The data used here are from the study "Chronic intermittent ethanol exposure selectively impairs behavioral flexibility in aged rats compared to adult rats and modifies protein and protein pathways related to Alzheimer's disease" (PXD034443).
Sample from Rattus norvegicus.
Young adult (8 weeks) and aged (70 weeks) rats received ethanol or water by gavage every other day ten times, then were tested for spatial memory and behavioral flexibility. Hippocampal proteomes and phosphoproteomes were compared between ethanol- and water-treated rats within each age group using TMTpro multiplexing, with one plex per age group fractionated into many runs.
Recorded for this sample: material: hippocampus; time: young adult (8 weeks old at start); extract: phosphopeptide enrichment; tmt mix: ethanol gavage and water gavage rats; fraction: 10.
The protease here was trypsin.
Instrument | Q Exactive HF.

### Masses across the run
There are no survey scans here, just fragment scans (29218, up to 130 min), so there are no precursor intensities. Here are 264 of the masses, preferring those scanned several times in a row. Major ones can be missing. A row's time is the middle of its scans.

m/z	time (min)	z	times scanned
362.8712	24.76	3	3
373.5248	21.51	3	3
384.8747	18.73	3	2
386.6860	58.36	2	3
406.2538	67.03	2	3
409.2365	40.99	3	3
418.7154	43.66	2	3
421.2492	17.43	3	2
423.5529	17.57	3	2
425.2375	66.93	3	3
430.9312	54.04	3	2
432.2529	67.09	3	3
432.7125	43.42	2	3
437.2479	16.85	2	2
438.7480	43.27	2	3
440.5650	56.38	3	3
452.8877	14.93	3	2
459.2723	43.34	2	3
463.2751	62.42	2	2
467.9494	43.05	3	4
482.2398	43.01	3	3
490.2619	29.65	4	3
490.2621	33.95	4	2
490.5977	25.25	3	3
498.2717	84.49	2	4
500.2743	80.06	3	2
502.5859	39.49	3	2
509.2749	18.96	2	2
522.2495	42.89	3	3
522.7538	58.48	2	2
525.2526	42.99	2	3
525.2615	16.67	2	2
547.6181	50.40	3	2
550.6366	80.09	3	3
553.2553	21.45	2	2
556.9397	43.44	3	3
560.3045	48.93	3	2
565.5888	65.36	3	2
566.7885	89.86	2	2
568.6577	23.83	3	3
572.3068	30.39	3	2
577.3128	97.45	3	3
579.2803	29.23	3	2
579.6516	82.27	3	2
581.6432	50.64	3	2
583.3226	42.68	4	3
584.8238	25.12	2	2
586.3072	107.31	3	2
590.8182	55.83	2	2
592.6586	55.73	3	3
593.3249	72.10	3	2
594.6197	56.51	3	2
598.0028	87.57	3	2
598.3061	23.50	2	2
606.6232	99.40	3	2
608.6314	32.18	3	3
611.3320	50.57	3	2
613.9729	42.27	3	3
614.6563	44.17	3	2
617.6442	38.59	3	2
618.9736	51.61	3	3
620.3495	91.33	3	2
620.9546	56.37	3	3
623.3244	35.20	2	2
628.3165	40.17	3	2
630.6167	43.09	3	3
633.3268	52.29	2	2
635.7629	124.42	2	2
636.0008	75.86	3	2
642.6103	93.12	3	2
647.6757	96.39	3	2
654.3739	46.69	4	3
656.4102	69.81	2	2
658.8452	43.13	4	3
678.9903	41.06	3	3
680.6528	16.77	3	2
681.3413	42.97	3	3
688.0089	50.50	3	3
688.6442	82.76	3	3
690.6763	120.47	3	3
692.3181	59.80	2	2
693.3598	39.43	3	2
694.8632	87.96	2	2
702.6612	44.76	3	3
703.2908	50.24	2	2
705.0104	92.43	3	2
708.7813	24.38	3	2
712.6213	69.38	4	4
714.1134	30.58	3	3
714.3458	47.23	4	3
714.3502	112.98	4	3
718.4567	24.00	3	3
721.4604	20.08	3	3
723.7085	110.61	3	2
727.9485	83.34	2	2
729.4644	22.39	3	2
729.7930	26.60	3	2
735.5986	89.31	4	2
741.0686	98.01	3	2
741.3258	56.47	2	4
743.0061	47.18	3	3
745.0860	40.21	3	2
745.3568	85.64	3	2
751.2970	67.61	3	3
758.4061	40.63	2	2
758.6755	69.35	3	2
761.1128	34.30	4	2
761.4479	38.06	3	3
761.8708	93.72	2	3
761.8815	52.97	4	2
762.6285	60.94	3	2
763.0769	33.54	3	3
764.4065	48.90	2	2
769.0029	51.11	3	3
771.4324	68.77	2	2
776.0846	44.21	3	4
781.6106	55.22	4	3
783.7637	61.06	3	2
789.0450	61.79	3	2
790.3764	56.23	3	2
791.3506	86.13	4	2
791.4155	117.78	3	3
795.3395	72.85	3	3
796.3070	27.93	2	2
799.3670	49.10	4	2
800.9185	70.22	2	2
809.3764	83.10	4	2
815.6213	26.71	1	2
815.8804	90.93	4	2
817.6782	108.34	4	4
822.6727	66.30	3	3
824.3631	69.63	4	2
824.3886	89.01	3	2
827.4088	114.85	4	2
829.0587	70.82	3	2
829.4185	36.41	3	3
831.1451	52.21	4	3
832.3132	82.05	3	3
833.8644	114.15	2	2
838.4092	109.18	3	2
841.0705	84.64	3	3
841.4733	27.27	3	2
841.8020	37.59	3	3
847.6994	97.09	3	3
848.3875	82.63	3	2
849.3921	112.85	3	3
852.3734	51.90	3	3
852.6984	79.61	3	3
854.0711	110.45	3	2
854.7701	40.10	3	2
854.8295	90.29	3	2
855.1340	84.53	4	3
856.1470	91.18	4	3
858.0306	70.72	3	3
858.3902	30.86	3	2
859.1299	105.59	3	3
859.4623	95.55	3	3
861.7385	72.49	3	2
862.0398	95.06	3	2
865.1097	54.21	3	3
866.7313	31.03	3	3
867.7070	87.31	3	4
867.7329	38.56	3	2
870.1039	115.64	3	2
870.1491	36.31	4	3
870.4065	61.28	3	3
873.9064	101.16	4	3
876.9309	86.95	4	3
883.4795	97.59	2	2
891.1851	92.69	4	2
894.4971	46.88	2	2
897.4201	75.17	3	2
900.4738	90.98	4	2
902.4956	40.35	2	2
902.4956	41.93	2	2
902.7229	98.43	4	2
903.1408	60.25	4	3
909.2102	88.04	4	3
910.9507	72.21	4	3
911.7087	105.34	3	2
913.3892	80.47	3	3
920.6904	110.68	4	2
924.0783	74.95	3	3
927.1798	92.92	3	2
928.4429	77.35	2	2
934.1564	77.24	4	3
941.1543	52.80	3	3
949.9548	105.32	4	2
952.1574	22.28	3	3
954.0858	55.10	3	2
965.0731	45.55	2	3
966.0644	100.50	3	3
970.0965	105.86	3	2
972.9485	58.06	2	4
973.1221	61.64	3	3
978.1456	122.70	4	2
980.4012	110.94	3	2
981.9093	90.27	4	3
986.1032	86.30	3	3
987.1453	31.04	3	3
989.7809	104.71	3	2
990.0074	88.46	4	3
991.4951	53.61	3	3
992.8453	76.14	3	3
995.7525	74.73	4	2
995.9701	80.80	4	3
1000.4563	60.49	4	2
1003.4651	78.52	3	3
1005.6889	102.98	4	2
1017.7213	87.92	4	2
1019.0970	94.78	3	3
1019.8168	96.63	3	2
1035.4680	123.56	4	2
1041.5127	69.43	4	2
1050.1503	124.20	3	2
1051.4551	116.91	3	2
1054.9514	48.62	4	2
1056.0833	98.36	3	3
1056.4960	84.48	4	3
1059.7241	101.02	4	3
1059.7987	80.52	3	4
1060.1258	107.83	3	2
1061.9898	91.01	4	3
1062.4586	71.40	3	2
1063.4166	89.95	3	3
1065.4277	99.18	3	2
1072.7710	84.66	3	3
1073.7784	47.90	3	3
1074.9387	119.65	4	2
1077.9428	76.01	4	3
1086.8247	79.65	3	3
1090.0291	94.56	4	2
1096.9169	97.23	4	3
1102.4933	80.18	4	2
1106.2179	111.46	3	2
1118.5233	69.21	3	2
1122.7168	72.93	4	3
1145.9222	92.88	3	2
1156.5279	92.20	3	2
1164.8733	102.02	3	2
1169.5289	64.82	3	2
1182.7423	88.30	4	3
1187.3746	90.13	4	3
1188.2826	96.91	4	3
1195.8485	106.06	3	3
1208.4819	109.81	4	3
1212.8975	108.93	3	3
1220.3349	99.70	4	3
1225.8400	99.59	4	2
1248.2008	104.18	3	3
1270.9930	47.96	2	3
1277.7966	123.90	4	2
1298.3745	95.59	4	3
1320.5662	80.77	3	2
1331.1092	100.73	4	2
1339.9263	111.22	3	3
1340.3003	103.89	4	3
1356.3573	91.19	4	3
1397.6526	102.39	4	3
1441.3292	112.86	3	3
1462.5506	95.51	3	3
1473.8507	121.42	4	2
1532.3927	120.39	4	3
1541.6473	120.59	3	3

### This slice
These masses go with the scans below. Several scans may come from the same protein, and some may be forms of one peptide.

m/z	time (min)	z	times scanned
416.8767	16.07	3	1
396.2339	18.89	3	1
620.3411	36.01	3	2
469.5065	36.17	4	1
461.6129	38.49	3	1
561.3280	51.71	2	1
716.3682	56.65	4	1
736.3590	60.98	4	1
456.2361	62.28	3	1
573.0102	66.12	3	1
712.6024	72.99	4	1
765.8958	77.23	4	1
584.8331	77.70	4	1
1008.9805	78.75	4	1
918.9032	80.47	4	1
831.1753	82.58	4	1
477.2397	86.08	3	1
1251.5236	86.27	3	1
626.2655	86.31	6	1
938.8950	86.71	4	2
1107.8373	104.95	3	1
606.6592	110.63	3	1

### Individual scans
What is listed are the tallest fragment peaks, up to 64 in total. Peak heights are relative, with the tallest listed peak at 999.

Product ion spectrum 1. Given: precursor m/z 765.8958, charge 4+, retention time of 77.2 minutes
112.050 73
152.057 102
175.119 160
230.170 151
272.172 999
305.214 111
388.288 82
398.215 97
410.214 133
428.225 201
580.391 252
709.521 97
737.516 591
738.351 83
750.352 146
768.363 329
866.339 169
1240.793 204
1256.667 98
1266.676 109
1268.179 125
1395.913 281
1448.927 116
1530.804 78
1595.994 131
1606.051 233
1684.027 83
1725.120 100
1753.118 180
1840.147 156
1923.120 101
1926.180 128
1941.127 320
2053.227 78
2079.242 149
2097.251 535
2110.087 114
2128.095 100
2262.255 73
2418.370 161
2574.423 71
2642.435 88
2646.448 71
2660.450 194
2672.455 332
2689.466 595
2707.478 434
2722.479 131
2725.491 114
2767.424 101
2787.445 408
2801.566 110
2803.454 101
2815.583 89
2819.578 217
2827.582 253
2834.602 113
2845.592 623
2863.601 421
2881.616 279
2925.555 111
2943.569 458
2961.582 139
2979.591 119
Proposed peptides:
1. (tmtpro)-K(tmtpro)PEK(tmtpro)PLFSSTS(ph)PQDSS(ph)PR (prob. 0.60)
2. (tmtpro)-K(tmtpro)PEK(tmtpro)PLFSSTS(ph)PQDS(ph)SPR (prob. 0.15)
3. (tmtpro)-K(tmtpro)PEK(tmtpro)PLFSS(ph)TSPQDSS(ph)PR (prob. 0.10)
4. (tmtpro)-K(tmtpro)PEK(tmtpro)PLFSST(ph)SPQDSS(ph)PR (prob. 0.05)
These differ only in where the modification sits.
Ion assignments for the first candidate: {"y1": 175.119, "y2": 272.172, "tag ion": 305.214, "y4-H3PO4": 428.225, "a1": 709.521, "b1": 737.516, "y7-H3PO4": 768.363, "y7": 866.339, "b14 2+": 1268.179, "b4": 1395.913, "b6": 1606.051, "a7": 1725.120, "b7": 1753.118, "b8": 1840.147, "b11-H3PO4": 2097.251}

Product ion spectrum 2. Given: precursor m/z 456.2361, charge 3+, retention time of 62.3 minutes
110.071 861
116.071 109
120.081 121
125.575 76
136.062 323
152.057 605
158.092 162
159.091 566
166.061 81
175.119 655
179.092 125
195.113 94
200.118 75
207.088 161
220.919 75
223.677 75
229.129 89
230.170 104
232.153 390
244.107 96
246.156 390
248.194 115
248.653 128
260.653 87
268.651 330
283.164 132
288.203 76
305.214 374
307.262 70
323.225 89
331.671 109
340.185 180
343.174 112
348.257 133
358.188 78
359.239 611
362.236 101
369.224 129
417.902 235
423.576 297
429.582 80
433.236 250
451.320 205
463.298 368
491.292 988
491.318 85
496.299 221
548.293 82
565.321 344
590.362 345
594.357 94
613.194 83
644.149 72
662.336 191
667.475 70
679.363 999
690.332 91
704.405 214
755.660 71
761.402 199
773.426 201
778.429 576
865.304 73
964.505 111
Proposed peptides:
1. (tmtpro)-WVNS(ph)HLAR (prob. 0.99)
Ion assignments: {"H immonium": 110.071, "y1-NH3": 158.092, "W immonium": 159.091, "y1": 175.119, "y2-NH3": 229.129, "y2": 246.156, "y4 2+": 248.653, "y5-H3PO4 2+": 283.164, "tag ion": 305.214, "y6-H3PO4 2+": 340.185, "y3": 359.239, "precursor-H3PO4 3+": 423.576, "a1": 463.298, "b1": 491.292, "y4": 496.299, "y5-H3PO4": 565.321, "b2": 590.362, "y6-H3PO4": 679.363, "b3": 704.405, "b4-H3PO4": 773.426, "y7-H3PO4": 778.429}

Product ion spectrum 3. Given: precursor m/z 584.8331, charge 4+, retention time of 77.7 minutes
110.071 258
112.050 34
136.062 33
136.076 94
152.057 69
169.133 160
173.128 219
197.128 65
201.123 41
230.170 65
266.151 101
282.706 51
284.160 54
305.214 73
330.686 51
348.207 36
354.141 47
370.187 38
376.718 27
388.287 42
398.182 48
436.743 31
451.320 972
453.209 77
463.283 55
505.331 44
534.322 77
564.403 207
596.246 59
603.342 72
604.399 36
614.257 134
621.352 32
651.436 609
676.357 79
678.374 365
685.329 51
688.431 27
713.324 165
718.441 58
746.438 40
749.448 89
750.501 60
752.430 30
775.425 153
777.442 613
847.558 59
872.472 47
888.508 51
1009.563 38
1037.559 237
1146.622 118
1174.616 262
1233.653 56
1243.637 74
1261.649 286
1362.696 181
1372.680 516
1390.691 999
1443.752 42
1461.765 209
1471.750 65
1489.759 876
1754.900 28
Proposed peptides:
1. (tmtpro)-SAASGVPYHSEVPVSLK(tmtpro) (prob. 0.99)
Ion assignments: {"H immonium": 110.071, "Y immonium": 136.076, "internal VP-CO": 169.133, "internal SL-CO": 173.128, "internal VP": 197.128, "internal SL": 201.123, "internal PVS-H2O": 266.151, "y2 2+": 282.706, "internal PVS": 284.160, "tag ion": 305.214, "internal HSE": 354.141, "internal PYH": 398.182, "y1": 451.320, "internal HSEV": 453.209, "b2": 463.283, "b3": 534.322, "y2": 564.403, "b4-H2O": 603.342, "internal PYHSE": 614.257, "b4": 621.352, "y3": 651.436, "b5": 678.374, "internal PYHSEV": 713.324, "a6": 749.448, "y4": 750.501, "b6": 777.442, "y5": 847.558, "a8": 1009.563, "b8": 1037.559, "a9": 1146.622, "b9": 1174.616, "a10": 1233.653, "b10-H2O": 1243.637, "b10": 1261.649, "a11": 1362.696, "b11-H2O": 1372.680, "b11": 1390.691, "a12": 1461.765, "b12-H2O": 1471.750, "b12": 1489.759, "b15-H2O": 1754.900}

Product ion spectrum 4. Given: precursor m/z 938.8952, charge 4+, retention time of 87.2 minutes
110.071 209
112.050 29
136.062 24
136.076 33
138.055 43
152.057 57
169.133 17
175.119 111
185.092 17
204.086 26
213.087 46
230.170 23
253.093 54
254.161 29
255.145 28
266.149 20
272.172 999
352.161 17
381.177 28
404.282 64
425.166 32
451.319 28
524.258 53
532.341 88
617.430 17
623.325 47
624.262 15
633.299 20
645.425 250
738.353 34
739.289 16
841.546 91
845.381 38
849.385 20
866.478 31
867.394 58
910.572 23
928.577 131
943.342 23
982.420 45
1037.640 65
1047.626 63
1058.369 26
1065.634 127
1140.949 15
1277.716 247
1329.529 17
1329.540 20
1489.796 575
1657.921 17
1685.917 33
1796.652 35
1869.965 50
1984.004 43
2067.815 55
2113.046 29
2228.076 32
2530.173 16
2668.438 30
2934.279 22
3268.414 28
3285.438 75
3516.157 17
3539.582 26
Proposed peptides:
1. (tmtpro)-VQIPVSHPDPDPVS(ph)DNEDDS(ph)YDEDVHDPR (prob. 0.95)
Ion assignments: {"H immonium": 110.071, "Y immonium": 136.076, "y1": 175.119, "internal PD-CO": 185.092, "internal PD": 213.087, "internal HD": 253.093, "y2-H2O": 254.161, "y2-NH3": 255.145, "y2": 272.172, "internal DVH": 352.161, "b1": 404.282, "internal PDPD": 425.166, "y4": 524.258, "b2": 532.341, "a3": 617.430, "y5": 623.325, "internal PVSHPD": 633.299, "b3": 645.425, "y6": 738.353, "b5": 841.546, "y7-H2O": 849.385, "y7": 867.394, "b6-H2O": 910.572, "b6": 928.577, "y8": 982.420, "a7": 1037.640, "b7-H2O": 1047.626, "b7": 1065.634, "b9": 1277.716, "y11-H3PO4": 1329.529, "b11": 1489.796, "a13": 1657.921, "b13": 1685.917, "b15-H3PO4": 1869.965, "b16-H3PO4": 1984.004, "b17-H3PO4": 2113.046, "b18-H3PO4": 2228.076, "b26-H3PO4": 3268.414}

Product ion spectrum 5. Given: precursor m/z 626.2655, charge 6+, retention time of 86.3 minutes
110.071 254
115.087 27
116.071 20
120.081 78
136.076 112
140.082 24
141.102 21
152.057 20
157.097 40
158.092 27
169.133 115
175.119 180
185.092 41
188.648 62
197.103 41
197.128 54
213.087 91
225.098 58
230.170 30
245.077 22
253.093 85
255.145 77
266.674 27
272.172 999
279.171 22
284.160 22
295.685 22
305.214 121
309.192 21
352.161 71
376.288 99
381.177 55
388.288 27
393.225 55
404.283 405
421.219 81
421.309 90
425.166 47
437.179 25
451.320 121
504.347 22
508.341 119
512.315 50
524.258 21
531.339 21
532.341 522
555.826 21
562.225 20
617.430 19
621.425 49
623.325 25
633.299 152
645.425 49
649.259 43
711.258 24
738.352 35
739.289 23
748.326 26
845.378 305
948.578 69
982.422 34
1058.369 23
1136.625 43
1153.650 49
Proposed peptides:
1. (tmtpro)-VQIPVS(ph)HPDPDPVS(ph)DNEDDSYDEDVHDPR (prob. 0.45)
2. (tmtpro)-VQIPVS(ph)HPDPDPVSDNEDDS(ph)YDEDVHDPR (prob. 0.20)
3. (tmtpro)-VQIPVS(ph)HPDPDPVSDNEDDSY(ph)DEDVHDPR (prob. 0.10)
These differ only in where the modification sits.
Ion assignments for the first candidate: {"H immonium": 110.071, "Y immonium": 136.076, "y1-NH3": 158.092, "internal PV-CO": 169.133, "y1": 175.119, "internal PD-CO": 185.092, "internal PV": 197.128, "internal PD": 213.087, "internal HD-CO": 225.098, "internal ED": 245.077, "internal HD": 253.093, "y2-NH3": 255.145, "y2": 272.172, "tag ion": 305.214, "internal DVH": 352.161, "a1": 376.288, "b1": 404.283, "internal PDPD": 425.166, "a2": 504.347, "y4": 524.258, "b2": 532.341, "a3": 617.430, "y5": 623.325, "b3": 645.425, "y6": 738.352, "y8": 982.422}

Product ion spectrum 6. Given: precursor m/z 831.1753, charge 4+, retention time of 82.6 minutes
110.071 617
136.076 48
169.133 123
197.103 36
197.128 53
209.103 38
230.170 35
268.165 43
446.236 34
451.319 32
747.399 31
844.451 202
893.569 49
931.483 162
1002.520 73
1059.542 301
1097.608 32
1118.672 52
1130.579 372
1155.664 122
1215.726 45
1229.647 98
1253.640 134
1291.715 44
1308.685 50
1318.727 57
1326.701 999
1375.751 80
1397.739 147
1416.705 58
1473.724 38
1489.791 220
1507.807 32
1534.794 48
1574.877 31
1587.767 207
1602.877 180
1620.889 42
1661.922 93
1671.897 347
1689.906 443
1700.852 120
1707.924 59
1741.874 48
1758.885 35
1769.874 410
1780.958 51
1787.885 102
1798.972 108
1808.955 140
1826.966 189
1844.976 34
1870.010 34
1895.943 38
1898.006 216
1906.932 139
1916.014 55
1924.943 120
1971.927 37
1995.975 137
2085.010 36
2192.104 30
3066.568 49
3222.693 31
Proposed peptides:
1. (tmtpro)-SK(tmtpro)S(ph)FDYGNLSHAPVAGASPSTLSPSR (prob. 0.55)
2. (tmtpro)-S(ph)K(tmtpro)SFDYGNLSHAPVAGASPSTLSPSR (prob. 0.45)
These differ only in where the modification sits.
Ion assignments for the first candidate: {"H immonium": 110.071, "Y immonium": 136.076, "internal PV-CO": 169.133, "internal PV": 197.128, "internal HA": 209.103, "internal APV": 268.165, "y4": 446.236, "y7": 747.399, "y8": 844.451, "b3-H3PO4": 893.569, "y9": 931.483, "y10": 1002.520, "y11": 1059.542, "y12": 1130.579, "b5-H3PO4": 1155.664, "y13": 1229.647, "b5": 1253.640, "y14-H2O": 1308.685, "b6-H3PO4": 1318.727, "y14": 1326.701, "b7-H3PO4": 1375.751, "y15": 1397.739, "b6": 1416.705, "b7": 1473.724, "b8-H3PO4": 1489.791, "y16": 1534.794, "b8": 1587.767, "b9-H3PO4": 1602.877, "b10-H3PO4": 1689.906, "b9": 1700.852, "b10-H2O": 1769.874, "b10": 1787.885, "b11-H3PO4": 1826.966, "b12-H3PO4": 1898.006, "b11-H2O": 1906.932, "b11": 1924.943, "b12": 1995.975, "b14": 2192.104}

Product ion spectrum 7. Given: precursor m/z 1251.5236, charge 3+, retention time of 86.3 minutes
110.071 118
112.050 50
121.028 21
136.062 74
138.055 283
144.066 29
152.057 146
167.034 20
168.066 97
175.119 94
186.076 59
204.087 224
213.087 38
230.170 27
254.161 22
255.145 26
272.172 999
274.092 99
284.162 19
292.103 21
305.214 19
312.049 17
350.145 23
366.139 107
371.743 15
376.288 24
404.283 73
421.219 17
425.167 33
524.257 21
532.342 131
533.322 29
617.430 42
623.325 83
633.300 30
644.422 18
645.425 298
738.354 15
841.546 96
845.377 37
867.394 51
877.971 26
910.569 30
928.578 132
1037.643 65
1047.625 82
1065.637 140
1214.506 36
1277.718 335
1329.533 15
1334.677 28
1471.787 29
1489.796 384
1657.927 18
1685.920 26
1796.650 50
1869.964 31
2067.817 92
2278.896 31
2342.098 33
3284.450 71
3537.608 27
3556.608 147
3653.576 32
Same neutral mass as scan 4, in a different charge state. Shared peaks include that scan's b11, b13, y1, y2, y4, y5, y6 and y7.
Proposed peptides:
1. (tmtpro)-VQIPVSHPDPDPVS(ph)DNEDDS(ph)YDEDVHDPR (prob. 0.99)
Ion assignments: {"H immonium": 110.071, "y1": 175.119, "internal PD": 213.087, "y2-H2O": 254.161, "y2-NH3": 255.145, "y2": 272.172, "internal PVS": 284.162, "tag ion": 305.214, "internal HPD": 350.145, "a1": 376.288, "b1": 404.283, "internal PVSH": 421.219, "internal PDPD": 425.167, "y4": 524.257, "b2": 532.342, "b7 2+": 533.322, "a3": 617.430, "y5": 623.325, "internal PVSHPD": 633.300, "b3": 645.425, "y6": 738.354, "b5": 841.546, "y7": 867.394, "b14-H3PO4 2+": 877.971, "b6-H2O": 910.569, "b6": 928.578, "a7": 1037.643, "b7-H2O": 1047.625, "b7": 1065.637, "y10-H3PO4": 1214.506, "b9": 1277.718, "y11-H3PO4": 1329.533, "b11-H2O": 1471.787, "b11": 1489.796, "a13": 1657.927, "b13": 1685.920, "b15-H3PO4": 1869.964}

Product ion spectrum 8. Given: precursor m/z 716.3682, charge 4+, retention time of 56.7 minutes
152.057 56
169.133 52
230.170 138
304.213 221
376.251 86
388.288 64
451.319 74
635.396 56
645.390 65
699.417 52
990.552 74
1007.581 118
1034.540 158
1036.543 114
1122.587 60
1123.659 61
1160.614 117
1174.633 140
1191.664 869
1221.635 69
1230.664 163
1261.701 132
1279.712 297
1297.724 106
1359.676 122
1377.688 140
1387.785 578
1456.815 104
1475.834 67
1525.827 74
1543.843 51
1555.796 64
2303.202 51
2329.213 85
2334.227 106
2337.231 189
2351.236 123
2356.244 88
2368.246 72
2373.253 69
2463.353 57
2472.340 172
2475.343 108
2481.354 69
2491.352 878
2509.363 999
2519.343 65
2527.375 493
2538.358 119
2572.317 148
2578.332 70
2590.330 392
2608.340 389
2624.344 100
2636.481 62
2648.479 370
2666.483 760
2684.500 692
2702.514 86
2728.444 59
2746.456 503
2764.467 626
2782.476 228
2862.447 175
Proposed peptides:
1. (tmtpro)-TS(ph)SK(tmtpro)ESS(ph)PVPSPTSDRK(tmtpro) (prob. 0.35)
2. (tmtpro)-TSS(ph)K(tmtpro)ESS(ph)PVPSPTSDRK(tmtpro) (prob. 0.25)
3. (tmtpro)-T(ph)SSK(tmtpro)ESS(ph)PVPSPTSDRK(tmtpro) (prob. 0.20)
These differ only in where the modification sits.
Ion assignments for the first candidate: {"y2 2+": 304.213, "y1": 451.319, "y6-NH3": 990.552, "y6": 1007.581, "b5-H3PO4": 1123.659, "y8-NH3": 1174.633, "y8": 1191.664, "b5": 1221.635, "b7-H3PO4": 1377.688, "y10": 1387.785, "y11-H3PO4": 1456.815, "y12-H3PO4": 1543.843, "precursor": 2862.447}

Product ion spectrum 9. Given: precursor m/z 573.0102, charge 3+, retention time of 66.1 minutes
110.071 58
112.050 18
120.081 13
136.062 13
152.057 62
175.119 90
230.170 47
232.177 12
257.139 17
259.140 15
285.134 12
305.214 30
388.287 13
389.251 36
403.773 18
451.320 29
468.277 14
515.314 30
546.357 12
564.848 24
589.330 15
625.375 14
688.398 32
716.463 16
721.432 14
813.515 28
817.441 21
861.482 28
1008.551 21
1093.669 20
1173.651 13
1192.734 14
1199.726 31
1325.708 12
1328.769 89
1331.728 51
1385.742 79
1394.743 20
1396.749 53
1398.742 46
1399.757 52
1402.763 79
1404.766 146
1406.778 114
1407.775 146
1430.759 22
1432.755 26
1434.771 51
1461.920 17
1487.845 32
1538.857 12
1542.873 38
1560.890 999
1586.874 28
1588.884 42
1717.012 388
Proposed peptides:
1. (tmtpro)-YK(tmtpro)EVAELTR (prob. 0.90)
Ion assignments: {"y1": 175.119, "y2-NH3": 259.140, "tag ion": 305.214, "y3": 389.251, "b1": 468.277, "b3 2+": 515.314, "b4 2+": 564.848, "y5": 589.330, "y8 2+": 625.375, "y6": 688.398, "b7 2+": 721.432, "y7": 817.441, "b5": 1199.726, "b6": 1328.769, "precursor": 1717.012}

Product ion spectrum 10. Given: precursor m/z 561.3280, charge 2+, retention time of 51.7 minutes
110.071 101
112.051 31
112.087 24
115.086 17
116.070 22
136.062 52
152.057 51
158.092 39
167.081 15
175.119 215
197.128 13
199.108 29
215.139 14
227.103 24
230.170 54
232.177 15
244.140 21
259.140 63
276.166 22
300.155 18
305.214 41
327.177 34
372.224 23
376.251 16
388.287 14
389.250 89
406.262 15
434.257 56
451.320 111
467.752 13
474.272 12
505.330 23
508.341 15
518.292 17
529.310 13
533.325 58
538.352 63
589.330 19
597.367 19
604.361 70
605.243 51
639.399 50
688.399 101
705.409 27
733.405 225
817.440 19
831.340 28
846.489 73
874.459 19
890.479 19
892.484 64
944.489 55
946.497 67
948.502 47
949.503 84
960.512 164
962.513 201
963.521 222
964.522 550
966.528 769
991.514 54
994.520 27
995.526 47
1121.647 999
Relative to scan 9, this peptide measures about 595.37 Da lighter. The peaks in common include that scan's y1, y3, y5 and y6. Shifted by that mass: scan 9's b5 to 604.361 (b3 here), b6 to 733.405 (b4 here).
Proposed peptides:
1. (tmtpro)-EVAELTR (prob. 0.99)
Ion assignments: {"R-NH3 immonium": 112.087, "y1-NH3": 158.092, "y1": 175.119, "y2-NH3": 259.140, "y2": 276.166, "internal VAE": 300.155, "tag ion": 305.214, "y3-NH3": 372.224, "y3": 389.250, "a1": 406.262, "b1": 434.257, "a2": 505.330, "y4": 518.292, "b2": 533.325, "y5": 589.330, "b3": 604.361, "y6": 688.399, "a4": 705.409, "b4": 733.405, "b5": 846.489, "precursor": 1121.647}

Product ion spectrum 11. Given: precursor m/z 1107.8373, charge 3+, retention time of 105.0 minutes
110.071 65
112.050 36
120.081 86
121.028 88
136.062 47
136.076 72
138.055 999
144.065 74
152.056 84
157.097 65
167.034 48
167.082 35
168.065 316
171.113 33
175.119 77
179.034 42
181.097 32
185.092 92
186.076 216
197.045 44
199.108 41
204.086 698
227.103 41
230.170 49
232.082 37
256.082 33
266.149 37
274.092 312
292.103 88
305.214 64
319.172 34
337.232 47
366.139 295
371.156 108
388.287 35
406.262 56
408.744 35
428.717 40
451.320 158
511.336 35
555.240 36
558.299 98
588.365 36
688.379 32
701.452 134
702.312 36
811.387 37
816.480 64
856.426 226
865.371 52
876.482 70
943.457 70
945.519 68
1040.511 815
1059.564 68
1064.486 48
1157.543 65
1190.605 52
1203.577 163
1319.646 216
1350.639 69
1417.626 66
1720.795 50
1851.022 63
Proposed peptides:
1. (tmtpro)-TIS(ph)IDENMEPSPTGDFYPSPNSPAAGSR (prob. 0.98)
Ion assignments: {"F immonium": 120.081, "Y immonium": 136.076, "y1": 175.119, "tag ion": 305.214, "y3": 319.172, "internal PTGD": 371.156, "b1": 406.262, "y9 2+": 428.717, "internal PSPTGD": 555.240, "y6": 558.299, "b3-H3PO4": 588.365, "b4-H3PO4": 701.452, "b5-H3PO4": 816.480, "y9": 856.426, "y10": 943.457, "b6-H3PO4": 945.519, "y11": 1040.511, "b7-H3PO4": 1059.564, "b7": 1157.543, "b8-H3PO4": 1190.605, "y12": 1203.577, "b9-H3PO4": 1319.646, "y13": 1350.639, "b9": 1417.626, "y17": 1720.795}

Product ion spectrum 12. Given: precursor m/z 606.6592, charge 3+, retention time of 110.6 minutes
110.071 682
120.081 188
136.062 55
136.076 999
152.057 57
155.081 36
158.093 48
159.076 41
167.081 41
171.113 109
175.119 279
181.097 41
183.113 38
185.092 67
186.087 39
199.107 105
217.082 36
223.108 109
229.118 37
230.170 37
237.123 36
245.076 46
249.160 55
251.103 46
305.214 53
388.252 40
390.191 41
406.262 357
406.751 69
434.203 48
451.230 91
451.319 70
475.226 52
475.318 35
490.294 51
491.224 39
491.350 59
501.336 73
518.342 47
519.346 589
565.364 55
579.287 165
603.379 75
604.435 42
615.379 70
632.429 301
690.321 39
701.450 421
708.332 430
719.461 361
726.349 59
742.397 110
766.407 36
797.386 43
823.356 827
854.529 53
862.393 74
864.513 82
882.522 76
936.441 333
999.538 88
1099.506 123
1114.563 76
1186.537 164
Proposed peptides:
1. (tmtpro)-TIISYIDEQFER (prob. 0.99)
Ion assignments: {"F immonium": 120.081, "Y immonium": 136.076, "y1-NH3": 158.093, "y1": 175.119, "internal DE-CO": 217.082, "internal SY-CO": 223.108, "internal ID": 229.118, "internal DE": 245.076, "internal SY": 251.103, "tag ion": 305.214, "b1": 406.262, "y3-NH3": 434.203, "y3": 451.230, "a2": 491.350, "b2-H2O": 501.336, "b2": 519.346, "y4": 579.287, "a3": 604.435, "b3": 632.429, "y5-H2O": 690.321, "b4-H2O": 701.450, "y5": 708.332, "b4": 719.461, "y6": 823.356, "a5": 854.529, "b5-H2O": 864.513, "b5": 882.522, "y7": 936.441, "y8": 1099.506, "y9": 1186.537}

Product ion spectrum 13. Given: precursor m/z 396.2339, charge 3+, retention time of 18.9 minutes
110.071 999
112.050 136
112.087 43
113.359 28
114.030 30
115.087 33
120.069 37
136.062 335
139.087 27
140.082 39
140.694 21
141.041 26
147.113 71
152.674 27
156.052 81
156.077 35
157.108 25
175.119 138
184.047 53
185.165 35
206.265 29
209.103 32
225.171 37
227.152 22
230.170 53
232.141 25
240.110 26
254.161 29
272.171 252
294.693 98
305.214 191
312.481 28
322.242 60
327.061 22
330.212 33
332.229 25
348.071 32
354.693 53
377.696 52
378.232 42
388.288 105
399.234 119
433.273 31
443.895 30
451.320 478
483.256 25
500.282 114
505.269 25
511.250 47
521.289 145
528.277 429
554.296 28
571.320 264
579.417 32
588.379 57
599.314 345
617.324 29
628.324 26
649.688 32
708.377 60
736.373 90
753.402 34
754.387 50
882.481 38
Proposed peptides:
1. RLEEAHK(tmtpro) (prob. 0.90)
Ion assignments: {"H immonium": 110.071, "R-NH3 immonium": 112.087, "internal AH": 209.103, "y2 2+": 294.693, "tag ion": 305.214, "y3 2+": 330.212, "b3": 399.234, "y1": 451.320, "a4": 500.282, "b4-NH3": 511.250, "b4": 528.277, "a5": 571.320, "y2": 588.379, "b5": 599.314, "a6": 708.377, "b6": 736.373}

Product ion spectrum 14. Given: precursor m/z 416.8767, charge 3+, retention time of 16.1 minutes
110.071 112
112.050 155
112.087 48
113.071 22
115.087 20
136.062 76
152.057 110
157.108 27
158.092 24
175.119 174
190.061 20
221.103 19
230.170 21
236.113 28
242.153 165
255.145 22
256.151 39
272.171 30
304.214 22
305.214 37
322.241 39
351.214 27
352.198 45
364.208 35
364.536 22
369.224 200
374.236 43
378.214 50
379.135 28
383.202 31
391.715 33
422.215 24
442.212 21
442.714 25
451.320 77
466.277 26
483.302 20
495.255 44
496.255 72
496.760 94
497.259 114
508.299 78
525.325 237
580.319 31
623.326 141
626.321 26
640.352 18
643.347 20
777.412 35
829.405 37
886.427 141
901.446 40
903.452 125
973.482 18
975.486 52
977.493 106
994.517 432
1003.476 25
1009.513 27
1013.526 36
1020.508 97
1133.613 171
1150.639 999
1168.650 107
Proposed peptides:
1. (tmtpro)-S(ph)HDRPPR (prob. 0.99)
Ion assignments: {"H immonium": 110.071, "R-NH3 immonium": 112.087, "y1-H2O": 157.108, "y1-NH3": 158.092, "y1": 175.119, "y2-NH3": 255.145, "b2-H3PO4 2+": 256.151, "y2": 272.171, "tag ion": 305.214, "y3-H2O": 351.214, "y3-NH3": 352.198, "y3": 369.224, "b4-H3PO4 2+": 391.715, "y4-NH3": 508.299, "y4": 525.325, "y5-NH3": 623.326, "b3-H3PO4": 626.321, "y5": 640.352, "y6": 777.412}

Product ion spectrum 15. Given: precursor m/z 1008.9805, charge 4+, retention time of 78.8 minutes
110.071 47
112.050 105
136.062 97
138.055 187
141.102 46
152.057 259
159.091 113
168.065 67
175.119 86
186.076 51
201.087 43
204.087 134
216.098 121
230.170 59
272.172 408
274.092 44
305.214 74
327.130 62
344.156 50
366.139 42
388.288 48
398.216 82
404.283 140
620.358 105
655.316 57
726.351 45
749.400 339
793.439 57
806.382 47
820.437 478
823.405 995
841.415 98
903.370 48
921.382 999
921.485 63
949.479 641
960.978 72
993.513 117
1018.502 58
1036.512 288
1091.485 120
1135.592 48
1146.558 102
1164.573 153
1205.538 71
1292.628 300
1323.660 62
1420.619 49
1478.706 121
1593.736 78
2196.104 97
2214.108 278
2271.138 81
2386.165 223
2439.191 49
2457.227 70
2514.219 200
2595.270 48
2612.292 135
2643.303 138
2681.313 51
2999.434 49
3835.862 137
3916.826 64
Proposed peptides:
1. (tmtpro)-VSEEAESQQWDTSK(tmtpro)GDQVSQNGLPAEQGS(ph)PR (prob. 0.99)
Ion assignments: {"W immonium": 159.091, "y1": 175.119, "internal EA": 201.087, "internal SQ": 216.098, "y2": 272.172, "tag ion": 305.214, "internal SQQ": 344.156, "y4-H3PO4": 398.216, "b1": 404.283, "b3": 620.358, "y6-H3PO4": 655.316, "y7-H3PO4": 726.351, "b4": 749.400, "b5": 820.437, "y8-H3PO4": 823.405, "y8-H2O": 903.370, "y8": 921.382, "a6": 921.485, "b6": 949.479, "y10-H3PO4": 993.513, "b7-H2O": 1018.502, "b7": 1036.512, "y10": 1091.485, "b8-H2O": 1146.558, "b8": 1164.573, "y11": 1205.538, "b9": 1292.628, "y13": 1420.619, "b10": 1478.706, "b11": 1593.736, "b14-H2O": 2196.104, "b14": 2214.108, "b15": 2271.138, "b16": 2386.165, "y21-H3PO4": 2457.227, "b17": 2514.219, "b18-H2O": 2595.270, "y22-H3PO4": 2643.303, "b22": 2999.434}

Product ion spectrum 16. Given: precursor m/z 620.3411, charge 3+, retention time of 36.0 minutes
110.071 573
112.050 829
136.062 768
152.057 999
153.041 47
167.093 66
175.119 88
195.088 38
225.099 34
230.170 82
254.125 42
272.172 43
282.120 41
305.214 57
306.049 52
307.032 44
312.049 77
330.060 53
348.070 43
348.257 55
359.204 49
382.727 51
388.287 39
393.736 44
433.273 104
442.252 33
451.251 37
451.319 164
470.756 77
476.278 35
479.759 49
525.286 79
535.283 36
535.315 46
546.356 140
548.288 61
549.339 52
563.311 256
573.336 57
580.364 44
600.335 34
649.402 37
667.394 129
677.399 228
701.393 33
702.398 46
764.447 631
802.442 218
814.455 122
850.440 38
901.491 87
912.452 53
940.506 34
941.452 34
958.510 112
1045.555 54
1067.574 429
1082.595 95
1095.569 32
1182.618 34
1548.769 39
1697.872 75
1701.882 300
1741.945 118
Proposed peptides:
1. (tmtpro)-QLMHSGHPSEK(tmtpro) (prob. 0.99)
Ion assignments: {"H immonium": 110.071, "internal HSG": 282.120, "tag ion": 305.214, "y4 2+": 382.727, "b1": 433.273, "y5-H2O 2+": 442.252, "b5 2+": 451.251, "y1": 451.319, "b6-H2O 2+": 470.756, "b6 2+": 479.759, "b2": 546.356, "b7 2+": 548.288, "y2": 580.364, "a3": 649.402, "y3": 667.394, "b3": 677.399, "y4": 764.447, "b4": 814.455, "b5": 901.491, "b6-H2O": 940.506, "b6": 958.510, "y7": 1045.555, "a7": 1067.574, "b7": 1095.569, "y8": 1182.618}

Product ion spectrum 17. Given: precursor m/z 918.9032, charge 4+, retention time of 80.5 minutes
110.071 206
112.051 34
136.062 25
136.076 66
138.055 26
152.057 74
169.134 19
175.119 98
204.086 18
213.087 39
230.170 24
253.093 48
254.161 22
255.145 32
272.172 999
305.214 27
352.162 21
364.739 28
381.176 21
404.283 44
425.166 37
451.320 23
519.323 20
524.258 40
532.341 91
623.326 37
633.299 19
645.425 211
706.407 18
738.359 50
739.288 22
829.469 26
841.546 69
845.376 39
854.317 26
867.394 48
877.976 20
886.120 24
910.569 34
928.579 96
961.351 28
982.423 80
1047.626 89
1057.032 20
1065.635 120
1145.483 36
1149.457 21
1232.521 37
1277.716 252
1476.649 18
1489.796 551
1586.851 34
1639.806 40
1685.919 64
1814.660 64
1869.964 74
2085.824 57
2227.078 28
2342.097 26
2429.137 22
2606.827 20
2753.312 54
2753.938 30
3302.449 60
Relative to scan 7, this peptide measures about 79.97 Da lighter. Shared peaks include scan 7's b11, b13, y1, y2, y4, y5, y6 and y7.
Proposed peptides:
1. (tmtpro)-VQIPVSHPDPDPVS(ph)DNEDDSYDEDVHDPR (prob. 0.99)
Ion assignments: {"H immonium": 110.071, "Y immonium": 136.076, "y1": 175.119, "internal PD": 213.087, "internal HD": 253.093, "y2-H2O": 254.161, "y2-NH3": 255.145, "y2": 272.172, "tag ion": 305.214, "internal DVH": 352.162, "b1": 404.283, "internal PDPD": 425.166, "y4": 524.258, "b2": 532.341, "y5": 623.326, "internal PVSHPD": 633.299, "b3": 645.425, "y6": 738.359, "b5": 841.546, "y7": 867.394, "b14-H3PO4 2+": 877.976, "b6-H2O": 910.569, "b6": 928.579, "y8": 982.423, "b7-H2O": 1047.626, "b17-H3PO4 2+": 1057.032, "b7": 1065.635, "y9": 1145.483, "y20-H3PO4 2+": 1149.457, "y10": 1232.521, "b9": 1277.716, "b24-H3PO4 2+": 1476.649, "b11": 1489.796, "b12": 1586.851, "b13": 1685.919, "b15-H3PO4": 1869.964, "y18-H3PO4": 2085.824}

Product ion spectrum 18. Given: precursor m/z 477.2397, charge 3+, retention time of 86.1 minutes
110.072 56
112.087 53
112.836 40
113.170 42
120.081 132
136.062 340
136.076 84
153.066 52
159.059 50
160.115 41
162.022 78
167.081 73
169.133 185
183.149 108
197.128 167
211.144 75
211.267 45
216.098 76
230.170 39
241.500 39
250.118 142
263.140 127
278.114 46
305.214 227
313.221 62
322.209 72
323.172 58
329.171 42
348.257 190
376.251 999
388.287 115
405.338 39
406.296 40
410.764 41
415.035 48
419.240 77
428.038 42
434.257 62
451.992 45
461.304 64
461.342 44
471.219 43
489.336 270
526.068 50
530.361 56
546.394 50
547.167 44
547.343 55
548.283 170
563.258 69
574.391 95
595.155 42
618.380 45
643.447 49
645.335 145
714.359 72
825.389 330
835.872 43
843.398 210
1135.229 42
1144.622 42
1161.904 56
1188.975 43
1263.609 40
Proposed peptides: unidentified

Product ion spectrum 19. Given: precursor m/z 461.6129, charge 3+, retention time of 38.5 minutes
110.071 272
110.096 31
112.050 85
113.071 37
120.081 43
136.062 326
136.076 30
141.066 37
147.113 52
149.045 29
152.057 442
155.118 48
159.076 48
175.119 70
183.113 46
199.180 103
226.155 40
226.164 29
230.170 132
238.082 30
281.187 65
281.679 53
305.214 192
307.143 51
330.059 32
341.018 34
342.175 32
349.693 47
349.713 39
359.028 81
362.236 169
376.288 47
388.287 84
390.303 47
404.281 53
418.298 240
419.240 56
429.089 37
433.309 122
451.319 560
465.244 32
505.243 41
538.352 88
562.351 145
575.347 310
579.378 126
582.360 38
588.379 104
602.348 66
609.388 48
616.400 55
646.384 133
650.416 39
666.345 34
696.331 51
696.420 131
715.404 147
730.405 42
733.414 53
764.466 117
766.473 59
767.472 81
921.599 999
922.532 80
Proposed peptides:
1. (tmtpro)-GVNASAQK(tmtpro) (prob. 0.99)
Ion assignments: {"y1 2+": 226.164, "y2-NH3 2+": 281.679, "tag ion": 305.214, "b1": 362.236, "a2": 433.309, "y1": 451.319, "y2-NH3": 562.351, "b3": 575.347, "y2": 579.378, "b4": 646.384, "y3": 650.416, "b5-H2O": 715.404, "b5": 733.414, "y6": 922.532}

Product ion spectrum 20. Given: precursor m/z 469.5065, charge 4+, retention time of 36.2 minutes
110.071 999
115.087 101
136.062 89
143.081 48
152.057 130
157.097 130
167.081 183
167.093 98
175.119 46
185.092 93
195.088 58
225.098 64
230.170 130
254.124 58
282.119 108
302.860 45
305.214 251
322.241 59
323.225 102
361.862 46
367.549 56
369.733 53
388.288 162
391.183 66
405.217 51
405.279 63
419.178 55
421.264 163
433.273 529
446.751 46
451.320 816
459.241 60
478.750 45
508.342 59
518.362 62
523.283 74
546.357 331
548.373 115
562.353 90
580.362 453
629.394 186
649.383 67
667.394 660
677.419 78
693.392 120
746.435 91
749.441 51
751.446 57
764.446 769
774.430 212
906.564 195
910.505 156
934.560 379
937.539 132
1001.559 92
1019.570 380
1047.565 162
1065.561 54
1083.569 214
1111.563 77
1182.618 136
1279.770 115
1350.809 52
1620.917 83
Compared with scan 16, the neutral mass is about 16.00 Da heavier. Recurring here: that scan's b1, b2, y1, y2, y3, y4 and y8. Shifted by that mass, divided by the ion's charge: scan 16's b3 to 693.392, b5 2+ to 459.241, b7 to 1111.563.
Proposed peptides:
1. (tmtpro)-QLM(ox)HSGHPSEK(tmtpro) (prob. 0.99)
Ion assignments: {"H immonium": 110.071, "internal PS-CO": 157.097, "internal PS-H2O": 167.081, "internal GH-CO": 167.093, "internal PS": 185.092, "internal GH": 195.088, "internal HS": 225.098, "internal HSG": 282.119, "tag ion": 305.214, "a1": 405.279, "internal HSGH": 419.178, "b1": 433.273, "y1": 451.320, "b5 2+": 459.241, "b6-H2O 2+": 478.750, "a2": 518.362, "y7 2+": 523.283, "b2": 546.357, "y2-H2O": 562.353, "y2": 580.362, "b3-CH4SO": 629.394, "y3-H2O": 649.383, "y3": 667.394, "b3": 693.392, "y4-H2O": 746.435, "y4": 764.446, "b6-CH4SO": 910.505, "b7-CH4SO": 1047.565, "a7": 1083.569, "b7": 1111.563, "y8": 1182.618}

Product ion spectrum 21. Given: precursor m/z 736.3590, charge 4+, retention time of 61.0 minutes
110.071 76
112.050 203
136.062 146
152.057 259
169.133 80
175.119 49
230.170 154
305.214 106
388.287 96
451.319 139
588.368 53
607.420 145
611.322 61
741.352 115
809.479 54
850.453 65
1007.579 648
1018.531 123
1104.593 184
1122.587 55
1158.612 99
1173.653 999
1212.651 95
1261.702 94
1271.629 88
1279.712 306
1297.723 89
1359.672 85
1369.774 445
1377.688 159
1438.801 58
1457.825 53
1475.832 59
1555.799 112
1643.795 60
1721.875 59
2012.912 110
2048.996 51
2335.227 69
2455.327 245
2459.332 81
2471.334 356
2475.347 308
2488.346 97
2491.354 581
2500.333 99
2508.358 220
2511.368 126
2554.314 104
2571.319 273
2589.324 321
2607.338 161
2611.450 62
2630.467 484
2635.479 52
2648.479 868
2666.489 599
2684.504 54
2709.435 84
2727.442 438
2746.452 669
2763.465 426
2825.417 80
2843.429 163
Proposed peptides:
1. (tmtpro)-TS(ph)SK(tmtpro)ESS(ph)PVPS(ph)PTSDRK(tmtpro) (prob. 0.25)
2. (tmtpro)-TSS(ph)K(tmtpro)ESS(ph)PVPS(ph)PTSDRK(tmtpro) (prob. 0.15)
3. (tmtpro)-T(ph)SSK(tmtpro)ESS(ph)PVPS(ph)PTSDRK(tmtpro) (prob. 0.10)
These differ only in where the modification sits.
Ion assignments for the first candidate: {"tag ion": 305.214, "y1": 451.319, "y2": 607.420, "b5 2+": 611.322, "y4": 809.479, "y6": 1007.579, "y8-H3PO4": 1173.653, "y8": 1271.629, "y10-H3PO4": 1369.774, "b7-H3PO4": 1377.688}

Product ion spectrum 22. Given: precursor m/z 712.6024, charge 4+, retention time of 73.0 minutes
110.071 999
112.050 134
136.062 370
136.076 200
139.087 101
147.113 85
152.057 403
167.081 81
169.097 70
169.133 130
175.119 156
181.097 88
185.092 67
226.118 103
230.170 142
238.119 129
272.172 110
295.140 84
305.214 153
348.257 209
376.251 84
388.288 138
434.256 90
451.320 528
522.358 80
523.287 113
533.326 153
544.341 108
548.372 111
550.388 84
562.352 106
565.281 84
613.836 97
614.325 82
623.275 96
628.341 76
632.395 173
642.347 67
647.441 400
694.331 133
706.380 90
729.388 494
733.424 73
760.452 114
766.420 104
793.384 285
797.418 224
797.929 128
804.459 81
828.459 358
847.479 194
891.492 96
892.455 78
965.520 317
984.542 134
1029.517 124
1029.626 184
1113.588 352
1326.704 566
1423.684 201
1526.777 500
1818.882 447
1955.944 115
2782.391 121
Proposed peptides:
1. (tmtpro)-EVVAGSHELGQDYEHVTM(ox)LQER (prob. 0.99)
Ion assignments: {"H immonium": 110.071, "Y immonium": 136.076, "y1": 175.119, "tag ion": 305.214, "b1": 434.256, "b2": 533.326, "b9 2+": 613.836, "y5-CH4SO": 628.341, "b3": 632.395, "b10 2+": 642.347, "b11 2+": 706.380, "y6-CH4SO": 729.388, "b5": 760.452, "y6": 793.384, "y7-CH4SO": 828.459, "b6": 847.479, "y7": 892.455, "y8-CH4SO": 965.520, "b7": 984.542, "y8": 1029.517, "b8": 1113.588, "b12": 1526.777, "b14": 1818.882, "b15": 1955.944}

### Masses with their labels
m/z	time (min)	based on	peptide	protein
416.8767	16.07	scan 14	(tmtpro)-S(ph)HDRPPR	Tjp1
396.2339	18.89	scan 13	RLEEAHK(tmtpro)	Sptbn1
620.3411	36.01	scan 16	(tmtpro)-QLMHSGHPSEK(tmtpro)	Sptbn1
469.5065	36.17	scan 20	(tmtpro)-QLM(ox)HSGHPSEK(tmtpro)	Sptbn1
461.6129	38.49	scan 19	(tmtpro)-GVNASAQK(tmtpro)	Sptbn1
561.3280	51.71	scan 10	(tmtpro)-EVAELTR	Sptbn1
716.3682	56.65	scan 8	(tmtpro)-TS(ph)SK(tmtpro)ESS(ph)PVPSPTSDRK(tmtpro) (only a guess)	Sptbn1, if the peptide is right
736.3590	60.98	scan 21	(tmtpro)-TS(ph)SK(tmtpro)ESS(ph)PVPS(ph)PTSDRK(tmtpro) (only a guess)	Sptbn1, if the peptide is right
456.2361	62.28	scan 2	(tmtpro)-WVNS(ph)HLAR	Sptbn1
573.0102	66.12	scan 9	(tmtpro)-YK(tmtpro)EVAELTR	Sptbn1
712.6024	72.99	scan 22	(tmtpro)-EVVAGSHELGQDYEHVTM(ox)LQER	Sptbn1
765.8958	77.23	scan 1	(tmtpro)-K(tmtpro)PEK(tmtpro)PLFSSTS(ph)PQDSS(ph)PR (site uncertain)	Nfib
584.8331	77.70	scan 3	(tmtpro)-SAASGVPYHSEVPVSLK(tmtpro)	Sptbn1
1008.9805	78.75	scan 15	(tmtpro)-VSEEAESQQWDTSK(tmtpro)GDQVSQNGLPAEQGS(ph)PR	Sptbn1
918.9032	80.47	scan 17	(tmtpro)-VQIPVSHPDPDPVS(ph)DNEDDSYDEDVHDPR	Tjp1
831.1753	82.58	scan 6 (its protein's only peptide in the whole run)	(tmtpro)-SK(tmtpro)S(ph)FDYGNLSHAPVAGASPSTLSPSR (site uncertain)	Hivep2 (rests on one peptide)
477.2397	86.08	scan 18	unassigned	-
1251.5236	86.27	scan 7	(tmtpro)-VQIPVSHPDPDPVS(ph)DNEDDS(ph)YDEDVHDPR	Tjp1
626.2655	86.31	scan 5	(tmtpro)-VQIPVS(ph)HPDPDPVS(ph)DNEDDSYDEDVHDPR (only a guess)	Tjp1, if the peptide is right
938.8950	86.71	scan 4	(tmtpro)-VQIPVSHPDPDPVS(ph)DNEDDS(ph)YDEDVHDPR	Tjp1
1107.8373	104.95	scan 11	(tmtpro)-TIS(ph)IDENMEPSPTGDFYPSPNSPAAGSR	Nfib
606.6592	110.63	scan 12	(tmtpro)-TIISYIDEQFER	Septin2

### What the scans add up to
- Scans 1 and 11: 2 peptides of Nuclear factor 1 (Nfib, A0ABK0M4W7). These scans cover residues 274-301 and 318-335 of its 570 residues.
- Scans 2, 3, 9, 10, 13, 15, 16, 19, 20 and 22: 9 peptides of Spectrin beta chain (Sptbn1, A6JQC5). These scans cover residues 63-70, 586-593, 831-839, 914-924, 1587-1593, 1718-1739, 2109-2139 and 2241-2257 of its 2363 residues. Scans 8 and 21 may belong here too.
- Scans 4, 7, 14 and 17: 2 peptides of Tight junction protein ZO-1 (Tjp1, A0A0G2K2P5). These scans cover residues 112-140 and 303-309 of its 1765 residues. Scan 5 may belong here too.